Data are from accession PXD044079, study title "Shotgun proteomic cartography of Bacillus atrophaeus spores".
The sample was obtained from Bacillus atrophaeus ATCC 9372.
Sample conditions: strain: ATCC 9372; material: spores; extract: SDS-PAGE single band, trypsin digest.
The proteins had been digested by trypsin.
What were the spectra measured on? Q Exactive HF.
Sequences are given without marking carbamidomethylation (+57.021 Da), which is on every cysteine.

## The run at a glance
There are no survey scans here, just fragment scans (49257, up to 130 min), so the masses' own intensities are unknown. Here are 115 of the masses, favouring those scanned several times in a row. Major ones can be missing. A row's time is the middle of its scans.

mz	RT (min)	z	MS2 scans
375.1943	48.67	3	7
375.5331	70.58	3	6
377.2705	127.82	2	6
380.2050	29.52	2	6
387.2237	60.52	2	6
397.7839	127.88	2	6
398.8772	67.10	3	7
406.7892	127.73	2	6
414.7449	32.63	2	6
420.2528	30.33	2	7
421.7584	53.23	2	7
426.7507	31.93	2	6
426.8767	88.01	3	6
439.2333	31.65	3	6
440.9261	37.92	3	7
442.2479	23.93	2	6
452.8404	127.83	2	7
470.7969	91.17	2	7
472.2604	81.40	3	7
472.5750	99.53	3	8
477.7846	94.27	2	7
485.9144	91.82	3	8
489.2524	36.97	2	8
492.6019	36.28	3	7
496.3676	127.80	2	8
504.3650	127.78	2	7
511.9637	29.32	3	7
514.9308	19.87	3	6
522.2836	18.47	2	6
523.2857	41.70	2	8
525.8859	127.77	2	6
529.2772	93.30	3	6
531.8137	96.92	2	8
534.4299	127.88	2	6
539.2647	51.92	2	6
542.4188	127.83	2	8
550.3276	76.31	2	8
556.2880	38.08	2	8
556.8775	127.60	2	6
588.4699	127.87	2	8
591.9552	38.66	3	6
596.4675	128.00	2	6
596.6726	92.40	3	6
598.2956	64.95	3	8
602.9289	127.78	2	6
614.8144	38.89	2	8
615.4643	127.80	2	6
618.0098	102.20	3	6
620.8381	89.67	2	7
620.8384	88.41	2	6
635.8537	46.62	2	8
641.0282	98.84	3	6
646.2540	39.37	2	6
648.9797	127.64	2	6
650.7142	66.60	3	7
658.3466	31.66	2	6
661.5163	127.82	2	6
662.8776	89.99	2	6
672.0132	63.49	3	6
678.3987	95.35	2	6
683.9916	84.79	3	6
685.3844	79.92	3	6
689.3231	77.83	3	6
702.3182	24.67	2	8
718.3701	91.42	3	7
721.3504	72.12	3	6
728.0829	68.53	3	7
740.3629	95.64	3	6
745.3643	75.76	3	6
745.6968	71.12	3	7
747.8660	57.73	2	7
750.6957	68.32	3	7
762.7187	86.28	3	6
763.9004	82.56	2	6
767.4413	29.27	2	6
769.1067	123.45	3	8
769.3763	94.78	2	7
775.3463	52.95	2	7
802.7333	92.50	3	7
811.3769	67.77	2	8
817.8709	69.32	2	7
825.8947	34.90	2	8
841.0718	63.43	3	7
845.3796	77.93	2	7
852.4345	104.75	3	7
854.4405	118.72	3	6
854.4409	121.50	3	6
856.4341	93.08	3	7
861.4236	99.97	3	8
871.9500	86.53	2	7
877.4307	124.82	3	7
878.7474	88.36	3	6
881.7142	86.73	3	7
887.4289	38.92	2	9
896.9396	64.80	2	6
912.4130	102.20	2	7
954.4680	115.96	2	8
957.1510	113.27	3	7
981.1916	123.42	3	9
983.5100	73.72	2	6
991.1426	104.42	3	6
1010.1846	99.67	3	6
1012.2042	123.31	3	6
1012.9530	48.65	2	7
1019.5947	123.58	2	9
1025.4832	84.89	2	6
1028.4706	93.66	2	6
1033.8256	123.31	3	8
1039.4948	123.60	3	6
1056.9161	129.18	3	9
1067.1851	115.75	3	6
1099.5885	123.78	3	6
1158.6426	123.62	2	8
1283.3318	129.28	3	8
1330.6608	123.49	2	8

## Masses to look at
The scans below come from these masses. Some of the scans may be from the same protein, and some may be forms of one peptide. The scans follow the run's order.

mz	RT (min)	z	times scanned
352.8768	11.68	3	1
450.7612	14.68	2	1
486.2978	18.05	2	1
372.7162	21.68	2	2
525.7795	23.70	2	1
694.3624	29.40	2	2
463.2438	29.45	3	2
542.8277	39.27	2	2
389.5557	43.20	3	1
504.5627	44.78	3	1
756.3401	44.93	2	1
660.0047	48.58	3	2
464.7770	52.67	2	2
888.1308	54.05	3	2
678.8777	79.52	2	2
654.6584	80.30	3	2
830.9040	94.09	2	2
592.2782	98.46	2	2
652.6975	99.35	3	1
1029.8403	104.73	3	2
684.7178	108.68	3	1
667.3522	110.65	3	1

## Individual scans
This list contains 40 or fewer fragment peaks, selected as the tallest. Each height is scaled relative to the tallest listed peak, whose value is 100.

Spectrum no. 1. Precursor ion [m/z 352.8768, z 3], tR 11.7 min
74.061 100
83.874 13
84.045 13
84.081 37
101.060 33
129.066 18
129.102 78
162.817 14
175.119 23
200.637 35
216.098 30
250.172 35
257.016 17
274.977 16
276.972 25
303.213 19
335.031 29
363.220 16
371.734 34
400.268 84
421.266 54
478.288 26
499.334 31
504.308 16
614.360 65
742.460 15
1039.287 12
Annotated peaks:
m/z 175.119: y1+
m/z 303.213: y2+
m/z 400.268: y3+
m/z 200.637: y3++
m/z 499.334: y4+
m/z 250.172: y4++
m/z 614.360: y5+
m/z 742.460: y6+
m/z 371.734: y6++
m/z 421.266: y7++
m/z 478.288: y8++
m/z 216.098: b2+
m/z 363.220: y6-NH3++
m/z 74.061: a1+
m/z 84.081: imm. K-NH3
Top hit: TNVKDVPKR
Match confidence: 99%

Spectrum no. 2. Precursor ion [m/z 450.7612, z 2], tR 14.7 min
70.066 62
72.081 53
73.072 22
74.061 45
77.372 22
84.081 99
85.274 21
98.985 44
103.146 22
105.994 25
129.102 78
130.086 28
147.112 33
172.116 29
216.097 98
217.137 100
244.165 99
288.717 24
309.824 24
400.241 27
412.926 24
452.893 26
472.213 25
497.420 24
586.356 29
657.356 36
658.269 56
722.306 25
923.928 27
Compared with scan 1, this peptide measures about 156.10 Da lighter. Recurring here: scan 1's b2+. Shifted by that mass, divided by the ion's charge: scan 1's y2+ to 147.112 (y1+ here), y3+ to 244.165 (y2+ here), y6+ to 586.356 (y5+ here), y8++ to 400.241 (y7++ here).
Annotated peaks:
m/z 147.112: y1+
m/z 244.165: y2+
m/z 586.356: y5+
m/z 400.241: y7++
m/z 216.097: b2+
m/z 657.356: b6+
m/z 129.102: y1-H2O+
m/z 130.086: y1-NH3+
m/z 74.061: a1+
m/z 70.066: imm. P
m/z 72.081: imm. V
m/z 84.081: imm. K-NH3
Top hit: TNVKDVPK
Match confidence: 99%

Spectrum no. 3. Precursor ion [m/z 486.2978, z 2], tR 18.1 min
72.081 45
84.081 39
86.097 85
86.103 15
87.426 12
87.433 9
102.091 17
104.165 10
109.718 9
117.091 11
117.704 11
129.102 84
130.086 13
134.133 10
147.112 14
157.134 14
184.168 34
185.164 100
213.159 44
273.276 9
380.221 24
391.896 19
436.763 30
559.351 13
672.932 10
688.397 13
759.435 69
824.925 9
Annotated peaks:
m/z 147.112: y1+
m/z 559.351: y5+
m/z 688.397: y6+
m/z 759.435: y7+
m/z 380.221: y7++
m/z 436.763: y8++
m/z 213.159: b2+
m/z 129.102: y1-H2O+
m/z 130.086: y1-NH3+
m/z 185.164: a2+
m/z 72.081: imm. V
m/z 84.081: imm. K-NH3
m/z 86.097: imm. L/I
Top hit: VLAEKVNAK
Match confidence: 99%

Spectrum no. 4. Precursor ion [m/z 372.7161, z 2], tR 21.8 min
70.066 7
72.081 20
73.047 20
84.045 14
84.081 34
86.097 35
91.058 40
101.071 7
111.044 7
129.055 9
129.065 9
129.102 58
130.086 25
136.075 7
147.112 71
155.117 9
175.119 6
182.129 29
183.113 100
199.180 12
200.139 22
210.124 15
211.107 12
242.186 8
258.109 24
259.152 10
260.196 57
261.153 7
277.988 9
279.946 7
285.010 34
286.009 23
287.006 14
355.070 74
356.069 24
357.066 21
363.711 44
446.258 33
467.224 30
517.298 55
Annotated peaks:
m/z 147.112: y1+
m/z 260.196: y2+
m/z 446.258: y4+
m/z 517.298: y5+
m/z 259.152: y5++
m/z 129.102: y1-H2O+
m/z 130.086: y1-NH3+
m/z 242.186: y2-H2O+
m/z 210.124: b2-H2O+
m/z 211.107: b2-NH3+
m/z 467.224: b5-H2O+
m/z 101.071: a1+
m/z 200.139: a2+
m/z 363.711: p-H2O++
m/z 129.065: int(AG)
m/z 258.109: int(AGE)
m/z 72.081: imm. V
m/z 84.045: imm. E-H2O
m/z 84.081: imm. K-NH3
m/z 86.097: imm. L/I
Top hit: QVAGELK
Match confidence: 99%

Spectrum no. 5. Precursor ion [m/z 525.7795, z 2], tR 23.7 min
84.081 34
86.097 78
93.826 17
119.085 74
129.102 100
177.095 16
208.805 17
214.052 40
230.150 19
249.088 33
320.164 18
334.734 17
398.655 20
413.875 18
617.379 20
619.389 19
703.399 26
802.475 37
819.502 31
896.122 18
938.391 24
Annotated peaks:
m/z 703.399: y6+
m/z 802.475: y7+
m/z 249.088: b2+
m/z 129.102: y1-H2O+
m/z 320.164: a3+
m/z 84.081: imm. K-NH3
m/z 86.097: imm. L/I
Top hit: TM(+15.99)VDELKAK
Match confidence: 60%

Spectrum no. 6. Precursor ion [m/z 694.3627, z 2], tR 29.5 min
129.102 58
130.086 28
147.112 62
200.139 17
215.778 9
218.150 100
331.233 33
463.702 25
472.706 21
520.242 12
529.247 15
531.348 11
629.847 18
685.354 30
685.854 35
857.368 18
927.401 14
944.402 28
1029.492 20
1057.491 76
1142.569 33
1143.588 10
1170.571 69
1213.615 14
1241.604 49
Annotated peaks:
m/z 147.112: y1+
m/z 218.150: y2+
m/z 331.233: y3+
m/z 531.348: y5+
m/z 857.368: b7+
m/z 944.402: b8+
m/z 472.706: b8++
m/z 1057.491: b9+
m/z 529.247: b9++
m/z 1170.571: b10+
m/z 1241.604: b11+
m/z 129.102: y1-H2O+
m/z 130.086: y1-NH3+
m/z 200.139: y2-H2O+
m/z 463.702: b8-H2O++
m/z 520.242: b9-H2O++
m/z 1029.492: a9+
m/z 1142.569: a10+
m/z 1213.615: a11+
m/z 685.354: p-H2O++
m/z 685.854: p-NH3++
Top hit: EAQRENESLLAK
Match confidence: 99%

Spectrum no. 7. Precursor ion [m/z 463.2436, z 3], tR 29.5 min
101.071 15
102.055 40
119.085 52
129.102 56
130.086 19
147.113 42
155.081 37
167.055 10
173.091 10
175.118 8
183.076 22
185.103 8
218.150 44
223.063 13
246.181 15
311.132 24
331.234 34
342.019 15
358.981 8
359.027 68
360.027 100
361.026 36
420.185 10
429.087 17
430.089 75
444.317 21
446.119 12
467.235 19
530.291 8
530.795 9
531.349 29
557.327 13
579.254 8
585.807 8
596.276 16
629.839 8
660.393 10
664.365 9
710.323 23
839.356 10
The same neutral mass as scan 6, at another charge and at about the same time. Recurring here: scan 6's y1+, y2+, y3+ and y5+.
Annotated peaks:
m/z 147.113: y1+
m/z 218.150: y2+
m/z 331.234: y3+
m/z 444.317: y4+
m/z 531.349: y5+
m/z 660.393: y6+
m/z 530.291: y9++
m/z 629.839: y11++
m/z 129.102: y1-H2O+
m/z 130.086: y1-NH3+
m/z 585.807: y10-NH3++
m/z 183.076: b2-H2O+
m/z 311.132: b3-H2O+
m/z 467.235: b4-H2O+
m/z 596.276: b5-H2O+
m/z 710.323: b6-H2O+
m/z 839.356: b7-H2O+
m/z 420.185: b7-H2O++
m/z 102.055: a1+
m/z 173.091: a2+
m/z 101.071: imm. Q
m/z 530.795: y9++ 13C
Top hit: EAQRENESLLAK
Match confidence: 99%

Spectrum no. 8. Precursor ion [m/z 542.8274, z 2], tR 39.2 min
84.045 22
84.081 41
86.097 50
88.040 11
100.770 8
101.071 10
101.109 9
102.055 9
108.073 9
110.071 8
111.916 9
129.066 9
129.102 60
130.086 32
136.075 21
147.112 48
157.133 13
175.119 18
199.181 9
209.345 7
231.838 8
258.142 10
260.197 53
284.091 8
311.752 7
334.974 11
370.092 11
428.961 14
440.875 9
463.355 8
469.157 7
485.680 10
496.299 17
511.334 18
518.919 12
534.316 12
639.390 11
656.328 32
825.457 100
Annotated peaks:
m/z 147.112: y1+
m/z 260.197: y2+
m/z 511.334: b5+
m/z 639.390: b6+
m/z 825.457: b8+
m/z 129.102: y1-H2O+
m/z 130.086: y1-NH3+
m/z 534.316: p-NH3++
m/z 84.045: imm. Q-NH3
m/z 84.081: imm. K-NH3
m/z 86.097: imm. L/I
m/z 88.040: imm. D
m/z 101.071: imm. Q
m/z 101.109: imm. K
Top hit: RVAALQADLK
Match confidence: 90%

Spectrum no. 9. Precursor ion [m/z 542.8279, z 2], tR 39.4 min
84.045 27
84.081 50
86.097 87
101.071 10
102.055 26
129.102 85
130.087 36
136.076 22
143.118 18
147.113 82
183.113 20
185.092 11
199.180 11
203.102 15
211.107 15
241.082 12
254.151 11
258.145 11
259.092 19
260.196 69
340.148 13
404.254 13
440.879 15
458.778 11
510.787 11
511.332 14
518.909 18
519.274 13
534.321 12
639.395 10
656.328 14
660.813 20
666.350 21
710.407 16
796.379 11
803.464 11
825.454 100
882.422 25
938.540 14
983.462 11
Same precursor as scan 8 and at about the same time. Recurring here: that scan's b5+, b6+, b8+, y1+ and y2+.
Annotated peaks:
m/z 147.113: y1+
m/z 260.196: y2+
m/z 511.332: b5+
m/z 639.395: b6+
m/z 825.454: b8+
m/z 938.540: b9+
m/z 129.102: y1-H2O+
m/z 130.087: y1-NH3+
m/z 84.045: imm. Q-NH3
m/z 84.081: imm. K-NH3
m/z 86.097: imm. L/I
m/z 101.071: imm. Q
Top hit: RVAALQADLK
Match confidence: 90%

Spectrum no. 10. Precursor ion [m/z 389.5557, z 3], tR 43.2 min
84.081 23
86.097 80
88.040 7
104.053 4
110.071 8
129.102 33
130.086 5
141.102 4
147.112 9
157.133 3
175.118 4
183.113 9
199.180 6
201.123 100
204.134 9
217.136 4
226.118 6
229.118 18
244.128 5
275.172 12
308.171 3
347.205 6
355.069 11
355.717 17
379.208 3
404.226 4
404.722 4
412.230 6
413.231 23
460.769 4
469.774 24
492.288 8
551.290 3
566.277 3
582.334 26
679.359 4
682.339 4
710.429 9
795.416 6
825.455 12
Annotated peaks:
m/z 147.112: y1+
m/z 204.134: y2+
m/z 275.172: y3+
m/z 412.230: y4+
m/z 582.334: y6+
m/z 710.429: y7+
m/z 355.717: y7++
m/z 825.455: y8+
m/z 413.231: y8++
m/z 469.774: y9++
m/z 229.118: b2+
m/z 129.102: y1-H2O+
m/z 130.086: y1-NH3+
m/z 347.205: y7-NH3++
m/z 404.226: y8-H2O++
m/z 404.722: y8-NH3++
m/z 460.769: y9-H2O++
m/z 88.040: a1+
m/z 201.123: a2+
m/z 244.128: int(DK)
m/z 308.171: int(GLH)
m/z 379.208: int(GLHA)
m/z 84.081: imm. K-NH3
m/z 86.097: imm. L/I
m/z 110.071: imm. H
Top hit: DLIDKGLHAGK
Match confidence: 99%

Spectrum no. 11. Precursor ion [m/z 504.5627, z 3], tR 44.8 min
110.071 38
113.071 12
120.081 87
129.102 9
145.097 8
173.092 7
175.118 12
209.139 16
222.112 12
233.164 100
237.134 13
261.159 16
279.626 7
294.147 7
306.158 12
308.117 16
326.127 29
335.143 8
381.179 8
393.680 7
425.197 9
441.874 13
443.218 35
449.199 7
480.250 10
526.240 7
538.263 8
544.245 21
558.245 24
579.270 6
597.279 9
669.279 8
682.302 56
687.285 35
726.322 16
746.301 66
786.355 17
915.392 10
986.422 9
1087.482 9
Annotated peaks:
m/z 175.118: y1+
m/z 306.158: y2+
m/z 443.218: y3+
m/z 222.112: y3++
m/z 558.245: y4+
m/z 279.626: y4++
m/z 687.285: y5+
m/z 786.355: y6+
m/z 393.680: y6++
m/z 915.392: y7+
m/z 986.422: y8+
m/z 1087.482: y9+
m/z 544.245: y9++
m/z 441.874: y11+++
m/z 326.127: b3+
m/z 425.197: b4+
m/z 526.240: b5+
m/z 597.279: b6+
m/z 726.322: b7+
m/z 669.279: b12++
m/z 335.143: y5-H2O++
m/z 449.199: y7-H2O++
m/z 308.117: b3-H2O+
m/z 579.270: b6-H2O+
m/z 145.097: int(TA-CO)
m/z 173.092: int(TA)
m/z 209.139: int(HV-CO)
m/z 237.134: int(HV)
m/z 110.071: imm. H
Top hit: GMHVTAEVEDHMR
Match confidence: 99%

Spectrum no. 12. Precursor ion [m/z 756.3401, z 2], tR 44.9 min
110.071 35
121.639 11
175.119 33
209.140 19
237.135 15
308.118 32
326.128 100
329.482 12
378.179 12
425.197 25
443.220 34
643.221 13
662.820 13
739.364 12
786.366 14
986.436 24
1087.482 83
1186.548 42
The same neutral mass as scan 11, at another charge and at about the same time. Shared peaks include scan 11's b3+, b4+, y1+, y3+, y6+, y8+ and y9+.
Annotated peaks:
m/z 175.119: y1+
m/z 443.220: y3+
m/z 786.366: y6+
m/z 986.436: y8+
m/z 1087.482: y9+
m/z 1186.548: y10+
m/z 326.128: b3+
m/z 425.197: b4+
m/z 308.118: b3-H2O+
m/z 209.140: int(HV-CO)
m/z 237.135: int(HV)
m/z 110.071: imm. H
Top hit: GMHVTAEVEDHMR
Match confidence: 99%

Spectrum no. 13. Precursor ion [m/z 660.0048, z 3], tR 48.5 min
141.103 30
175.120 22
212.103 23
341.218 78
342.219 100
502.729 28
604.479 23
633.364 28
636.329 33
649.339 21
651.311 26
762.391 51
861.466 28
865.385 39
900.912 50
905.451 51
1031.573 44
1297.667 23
Annotated peaks:
m/z 633.364: y6+
m/z 762.391: y7+
m/z 861.466: y8+
m/z 1031.573: y10+
m/z 1297.667: y12+
m/z 649.339: y12++
m/z 905.451: y17++
m/z 502.729: b10++
m/z 141.103: a2+
m/z 212.103: int(PN)
Top hit: APNGQNVHEGLVESGTLQK
Match confidence: 90%

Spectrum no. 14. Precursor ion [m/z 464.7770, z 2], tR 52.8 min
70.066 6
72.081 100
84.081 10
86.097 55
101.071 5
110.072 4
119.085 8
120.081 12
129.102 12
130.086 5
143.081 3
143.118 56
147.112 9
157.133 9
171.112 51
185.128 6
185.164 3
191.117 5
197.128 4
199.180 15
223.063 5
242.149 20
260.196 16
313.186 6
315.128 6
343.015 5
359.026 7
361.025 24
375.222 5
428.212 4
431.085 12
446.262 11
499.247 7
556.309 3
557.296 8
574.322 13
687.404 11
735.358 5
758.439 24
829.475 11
Annotated peaks:
m/z 147.112: y1+
m/z 260.196: y2+
m/z 375.222: y3+
m/z 446.262: y4+
m/z 574.322: y5+
m/z 687.404: y6+
m/z 758.439: y7+
m/z 829.475: y8+
m/z 171.112: b2+
m/z 242.149: b3+
m/z 129.102: y1-H2O+
m/z 130.086: y1-NH3+
m/z 556.309: y5-H2O+
m/z 557.296: y5-NH3+
m/z 143.118: a2+
m/z 143.081: int(AA)
m/z 157.133: int(AL-CO)
m/z 185.128: int(AL)
m/z 313.186: int(ALQ)
m/z 315.128: int(QAD)
m/z 428.212: int(LQAD)
m/z 72.081: imm. V
m/z 84.081: imm. K-NH3
m/z 86.097: imm. L/I
m/z 101.071: imm. Q
Top hit: VAALQADLK
Match confidence: 99%

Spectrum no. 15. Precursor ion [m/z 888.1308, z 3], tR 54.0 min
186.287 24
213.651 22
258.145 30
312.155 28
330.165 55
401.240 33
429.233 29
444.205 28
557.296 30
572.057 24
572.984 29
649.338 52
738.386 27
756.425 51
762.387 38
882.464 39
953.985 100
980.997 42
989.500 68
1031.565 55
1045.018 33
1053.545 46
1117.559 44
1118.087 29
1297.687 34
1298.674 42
Compared with scan 13, this peptide measures about 684.38 Da heavier. Recurring here: scan 13's y7+, y10+, y12+ and y12++.
Annotated peaks:
m/z 762.387: y7+
m/z 1031.565: y10+
m/z 1297.687: y12+
m/z 649.338: y12++
m/z 953.985: y18++
m/z 989.500: y19++
m/z 1053.545: y20++
m/z 1117.559: y21++
m/z 330.165: b3+
m/z 429.233: b4+
m/z 557.296: b5+
m/z 756.425: b7+
m/z 258.145: y2-NH3+
m/z 980.997: y19-NH3++
m/z 1045.018: y20-NH3++
m/z 312.155: b3-H2O+
m/z 401.240: a4+
m/z 882.464: p-NH3+++
m/z 444.205: int(TDVQ)
Top hit: ITDVQKAPNGQNVHEGLVESGTLQK
Match confidence: 90%

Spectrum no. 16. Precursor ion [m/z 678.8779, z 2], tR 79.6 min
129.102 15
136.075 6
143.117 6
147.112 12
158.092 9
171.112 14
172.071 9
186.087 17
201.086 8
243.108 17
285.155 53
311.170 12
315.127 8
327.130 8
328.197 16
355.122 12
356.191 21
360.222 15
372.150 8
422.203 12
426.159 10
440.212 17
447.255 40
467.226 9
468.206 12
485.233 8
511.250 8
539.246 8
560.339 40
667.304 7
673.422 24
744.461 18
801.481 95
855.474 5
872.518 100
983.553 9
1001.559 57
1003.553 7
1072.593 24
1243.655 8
Annotated peaks:
m/z 147.112: y1+
m/z 360.222: y3+
m/z 447.255: y4+
m/z 560.339: y5+
m/z 673.422: y6+
m/z 744.461: y7+
m/z 801.481: y8+
m/z 872.518: y9+
m/z 1001.559: y10+
m/z 1072.593: y11+
m/z 1243.655: y13+
m/z 171.112: b2+
m/z 285.155: b3+
m/z 356.191: b4+
m/z 485.233: b5+
m/z 129.102: y1-H2O+
m/z 983.553: y10-H2O+
m/z 467.226: b5-H2O+
m/z 468.206: b5-NH3+
m/z 539.246: b6-NH3+
m/z 667.304: b8-NH3+
m/z 143.117: a2+
m/z 328.197: a4+
m/z 158.092: int(NA-CO)
m/z 172.071: int(GN)
m/z 186.087: int(NA)
m/z 201.086: int(AE)
m/z 243.108: int(GNA)
m/z 315.127: int(NAE)
m/z 372.150: int(GNAE)
Top hit: LGNAEAGAILSNVK
Match confidence: 99%

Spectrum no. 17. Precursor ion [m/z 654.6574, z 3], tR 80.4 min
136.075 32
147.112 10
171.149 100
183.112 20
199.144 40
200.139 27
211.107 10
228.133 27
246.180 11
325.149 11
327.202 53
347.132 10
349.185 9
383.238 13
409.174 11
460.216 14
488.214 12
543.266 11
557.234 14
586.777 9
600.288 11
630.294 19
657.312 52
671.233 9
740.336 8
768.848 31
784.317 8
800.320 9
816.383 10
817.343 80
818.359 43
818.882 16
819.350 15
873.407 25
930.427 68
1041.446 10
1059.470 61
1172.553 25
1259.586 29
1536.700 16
Annotated peaks:
m/z 147.112: y1+
m/z 246.180: y2+
m/z 383.238: y3+
m/z 543.266: y4+
m/z 600.288: y5+
m/z 657.312: y6+
m/z 817.343: y7+
m/z 409.174: y7++
m/z 930.427: y8+
m/z 1059.470: y9+
m/z 1172.553: y10+
m/z 586.777: y10++
m/z 1259.586: y11+
m/z 630.294: y11++
m/z 740.336: y13++
m/z 1536.700: y14+
m/z 768.848: y14++
m/z 199.144: b2+
m/z 327.202: b3+
m/z 800.320: y7-NH3+
m/z 1041.446: y9-H2O+
m/z 873.407: y16-H2O++
m/z 171.149: a2+
m/z 200.139: int(VQ-CO)
m/z 228.133: int(VQ)
m/z 136.075: imm. Y
Top hit: VVQVGGYSLELCGGCHVK
Match confidence: 99%

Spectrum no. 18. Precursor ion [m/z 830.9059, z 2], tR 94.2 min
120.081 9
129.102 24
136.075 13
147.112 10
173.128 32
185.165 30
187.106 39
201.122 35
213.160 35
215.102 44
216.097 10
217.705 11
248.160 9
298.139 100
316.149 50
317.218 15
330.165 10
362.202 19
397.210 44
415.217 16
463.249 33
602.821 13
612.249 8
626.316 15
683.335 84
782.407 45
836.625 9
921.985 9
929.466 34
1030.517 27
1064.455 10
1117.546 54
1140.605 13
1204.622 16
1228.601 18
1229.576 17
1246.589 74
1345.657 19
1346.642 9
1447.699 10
Annotated peaks:
m/z 147.112: y1+
m/z 248.160: y2+
m/z 362.202: y3+
m/z 463.249: y4+
m/z 626.316: y5+
m/z 683.335: y6+
m/z 782.407: y7+
m/z 929.466: y8+
m/z 1030.517: y9+
m/z 1117.546: y10+
m/z 1246.589: y11+
m/z 1345.657: y12+
m/z 215.102: b2+
m/z 316.149: b3+
m/z 415.217: b4+
m/z 129.102: y1-H2O+
m/z 298.139: b3-H2O+
m/z 397.210: b4-H2O+
m/z 187.106: a2+
m/z 173.128: int(VT-CO)
m/z 201.122: int(VT)
m/z 216.097: int(TN)
m/z 330.165: int(TVE)
m/z 120.081: imm. F
m/z 136.075: imm. Y
Top hit: DVTVESTFVGYTNTK
Match confidence: 99%

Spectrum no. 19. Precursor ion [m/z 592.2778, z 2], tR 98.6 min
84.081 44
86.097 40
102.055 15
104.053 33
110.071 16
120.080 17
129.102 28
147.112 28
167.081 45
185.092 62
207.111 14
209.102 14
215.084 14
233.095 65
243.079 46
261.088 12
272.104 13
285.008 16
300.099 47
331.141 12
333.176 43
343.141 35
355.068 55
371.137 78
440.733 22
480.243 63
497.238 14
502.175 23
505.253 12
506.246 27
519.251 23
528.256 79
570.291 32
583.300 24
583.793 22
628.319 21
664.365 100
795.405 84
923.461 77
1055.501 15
Annotated peaks:
m/z 147.112: y1+
m/z 333.176: y3+
m/z 480.243: y4+
m/z 664.365: y6+
m/z 795.405: y7+
m/z 923.461: y9+
m/z 261.088: b2+
m/z 129.102: y1-H2O+
m/z 243.079: b2-H2O+
m/z 300.099: b3-H2O+
m/z 371.137: b4-H2O+
m/z 502.175: b5-H2O+
m/z 102.055: a1+
m/z 233.095: a2+
m/z 331.141: int(GAMA)
m/z 84.081: imm. K-NH3
m/z 86.097: imm. L/I
m/z 104.053: imm. M
m/z 120.080: imm. F
Top hit: EMGAMALFGEK
Match confidence: 99%

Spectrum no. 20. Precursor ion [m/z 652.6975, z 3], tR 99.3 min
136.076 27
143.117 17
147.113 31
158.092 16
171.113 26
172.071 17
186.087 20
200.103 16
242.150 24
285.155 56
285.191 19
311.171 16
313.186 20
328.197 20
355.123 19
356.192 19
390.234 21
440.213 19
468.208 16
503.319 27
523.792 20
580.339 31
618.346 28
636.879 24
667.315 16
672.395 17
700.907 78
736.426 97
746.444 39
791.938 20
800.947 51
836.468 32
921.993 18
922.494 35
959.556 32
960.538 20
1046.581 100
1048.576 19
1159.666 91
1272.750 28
Against scan 16, the neutral mass is about 599.33 Da heavier. Recurring here: that scan's b2+, b3+, b4+ and y1+. Moved by the same mass: scan 16's y3+ to 959.556 (y9+ here), y4+ to 1046.581 (y10+ here), y5+ to 1159.666 (y11+ here), y6+ to 1272.750 (y12+ here).
Annotated peaks:
m/z 147.113: y1+
m/z 390.234: y4+
m/z 503.319: y5+
m/z 618.346: y6+
m/z 746.444: y7+
m/z 959.556: y9+
m/z 1046.581: y10+
m/z 523.792: y10++
m/z 1159.666: y11+
m/z 580.339: y11++
m/z 1272.750: y12+
m/z 636.879: y12++
m/z 672.395: y13++
m/z 700.907: y14++
m/z 736.426: y15++
m/z 800.947: y16++
m/z 836.468: y17++
m/z 921.993: y19++
m/z 171.113: b2+
m/z 285.155: b3+
m/z 356.192: b4+
m/z 285.191: y3-H2O+
m/z 791.938: y16-H2O++
m/z 468.208: b5-NH3+
m/z 143.117: a2+
m/z 328.197: a4+
m/z 158.092: int(NA-CO)
m/z 172.071: int(GN)
m/z 186.087: int(NA)
m/z 200.103: int(AGA)
m/z 242.150: int(GAI)
m/z 313.186: int(AGAI)
m/z 922.494: y19++ 13C
Top hit: LGNAEAGAILSNVKDISGVK
Match confidence: 99%

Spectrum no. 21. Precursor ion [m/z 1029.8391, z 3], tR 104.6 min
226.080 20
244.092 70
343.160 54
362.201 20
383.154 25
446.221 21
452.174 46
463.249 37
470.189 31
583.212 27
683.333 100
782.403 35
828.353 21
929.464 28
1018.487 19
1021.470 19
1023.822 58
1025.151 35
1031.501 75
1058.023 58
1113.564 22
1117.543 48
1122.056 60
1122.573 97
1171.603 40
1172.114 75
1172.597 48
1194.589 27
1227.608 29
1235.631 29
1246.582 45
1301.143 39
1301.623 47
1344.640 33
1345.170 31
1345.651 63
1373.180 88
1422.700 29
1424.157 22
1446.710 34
Against scan 18, this peptide measures about 1426.70 Da heavier. The peaks in common include scan 18's y3+, y4+, y6+, y7+, y8+, y10+, y11+ and y12+.
Annotated peaks:
m/z 362.201: y3+
m/z 463.249: y4+
m/z 683.333: y6+
m/z 782.403: y7+
m/z 929.464: y8+
m/z 1117.543: y10+
m/z 1246.582: y11+
m/z 1345.651: y12+
m/z 1446.710: y13+
m/z 1058.023: y20++
m/z 1122.056: y21++
m/z 1171.603: y22++
m/z 1235.631: y23++
m/z 1301.143: y24++
m/z 1344.640: y25++
m/z 1373.180: y26++
m/z 1422.700: y27++
m/z 244.092: b2+
m/z 343.160: b3+
m/z 446.221: y4-NH3+
m/z 1113.564: y21-NH3++
m/z 226.080: b2-H2O+
m/z 383.154: b4-NH3+
m/z 470.189: b5-NH3+
m/z 828.353: b8-NH3+
m/z 1194.589: b23-NH3++
m/z 1023.822: p-H2O+++
m/z 1172.114: y22++ 13C
Top hit: QDVGSMQVQGGALRDVTVESTFVGYTNTK
Match confidence: 99%

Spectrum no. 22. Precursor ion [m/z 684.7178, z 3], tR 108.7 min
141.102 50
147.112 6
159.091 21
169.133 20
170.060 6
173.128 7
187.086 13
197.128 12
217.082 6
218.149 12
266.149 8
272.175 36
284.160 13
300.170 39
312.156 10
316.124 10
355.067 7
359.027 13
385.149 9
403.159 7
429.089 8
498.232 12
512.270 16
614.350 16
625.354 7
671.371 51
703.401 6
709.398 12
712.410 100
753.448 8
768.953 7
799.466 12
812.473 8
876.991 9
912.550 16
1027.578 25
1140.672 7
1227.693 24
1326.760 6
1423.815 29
Annotated peaks:
m/z 147.112: y1+
m/z 218.149: y2+
m/z 671.371: y6+
m/z 799.466: y7+
m/z 912.550: y8+
m/z 1027.578: y9+
m/z 1140.672: y10+
m/z 1227.693: y11+
m/z 614.350: y11++
m/z 1326.760: y12+
m/z 1423.815: y13+
m/z 712.410: y13++
m/z 768.953: y14++
m/z 812.473: y15++
m/z 876.991: y16++
m/z 300.170: b2+
m/z 703.401: y13-H2O++
m/z 498.232: b4-H2O+
m/z 272.175: a2+
m/z 169.133: int(PV-CO)
m/z 197.128: int(PV)
m/z 217.082: int(ES)
m/z 266.149: int(PVS-H2O)
m/z 284.160: int(PVS)
m/z 385.149: int(WES-H2O)
m/z 403.159: int(WES)
m/z 512.270: int(PVSID)
m/z 625.354: int(PVSIDL)
m/z 159.091: imm. W
Top hit: IWESIPVSIDLKPINEAK
Match confidence: 99%

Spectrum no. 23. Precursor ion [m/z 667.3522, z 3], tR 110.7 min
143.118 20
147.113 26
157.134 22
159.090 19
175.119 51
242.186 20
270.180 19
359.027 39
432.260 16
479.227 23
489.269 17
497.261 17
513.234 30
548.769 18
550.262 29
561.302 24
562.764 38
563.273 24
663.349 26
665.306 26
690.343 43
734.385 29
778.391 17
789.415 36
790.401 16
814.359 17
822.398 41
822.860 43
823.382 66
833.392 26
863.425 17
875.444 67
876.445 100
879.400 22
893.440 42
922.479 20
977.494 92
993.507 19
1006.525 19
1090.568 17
Annotated peaks:
m/z 147.113: y1+
m/z 432.260: y3+
m/z 561.302: y4+
m/z 690.343: y5+
m/z 789.415: y6+
m/z 876.445: y7+
m/z 977.494: y8+
m/z 1090.568: y9+
m/z 822.398: b7-NH3+
m/z 893.440: b8-NH3+
m/z 1006.525: b9-NH3+
m/z 159.090: imm. W
Top hit: QPEKLQDALTSVEEWVK
Match confidence: 99%

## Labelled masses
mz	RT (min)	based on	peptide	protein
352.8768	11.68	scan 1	TNVKDVPKR	alaS
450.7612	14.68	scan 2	TNVKDVPK	alaS
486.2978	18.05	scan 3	VLAEKVNAK	alaS
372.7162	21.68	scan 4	QVAGELK	alaS
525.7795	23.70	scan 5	TM(+15.99)VDELKAK (uncertain)	alaS, if the peptide is right
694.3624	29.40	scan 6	EAQRENESLLAK	alaS
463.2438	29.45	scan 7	EAQRENESLLAK	alaS
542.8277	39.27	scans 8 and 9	RVAALQADLK	alaS
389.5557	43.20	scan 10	DLIDKGLHAGK	alaS
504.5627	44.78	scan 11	GMHVTAEVEDHMR	alaS
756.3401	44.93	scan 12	GMHVTAEVEDHMR	alaS
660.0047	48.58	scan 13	APNGQNVHEGLVESGTLQK	alaS
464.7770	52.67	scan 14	VAALQADLK	alaS
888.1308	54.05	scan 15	ITDVQKAPNGQNVHEGLVESGTLQK	alaS
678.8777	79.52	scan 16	LGNAEAGAILSNVK	alaS
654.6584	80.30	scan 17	VVQVGGYSLELCGGCHVK	alaS
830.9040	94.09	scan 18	DVTVESTFVGYTNTK	alaS
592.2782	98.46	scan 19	EMGAMALFGEK	alaS
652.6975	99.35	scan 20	LGNAEAGAILSNVKDISGVK	alaS
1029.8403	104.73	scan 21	QDVGSMQVQGGALRDVTVESTFVGYTNTK	alaS
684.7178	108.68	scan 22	IWESIPVSIDLKPINEAK	alaS
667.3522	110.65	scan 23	QPEKLQDALTSVEEWVK	alaS

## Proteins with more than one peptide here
- Scans 1, 2, 3, 4, 6, 7, 8, 9, 10, 11, 12, 13, 14, 15, 16, 17, 18, 19, 20, 21, 22 and 23: 19 peptides of Alanine--tRNA ligase (alaS, A0ABN3ZBS1). These scans cover residues 438-466, 522-559, 622-650, 657-674, 718-783, 823-833 and 859-875 of its 878 residues. Scan 5 may belong here too.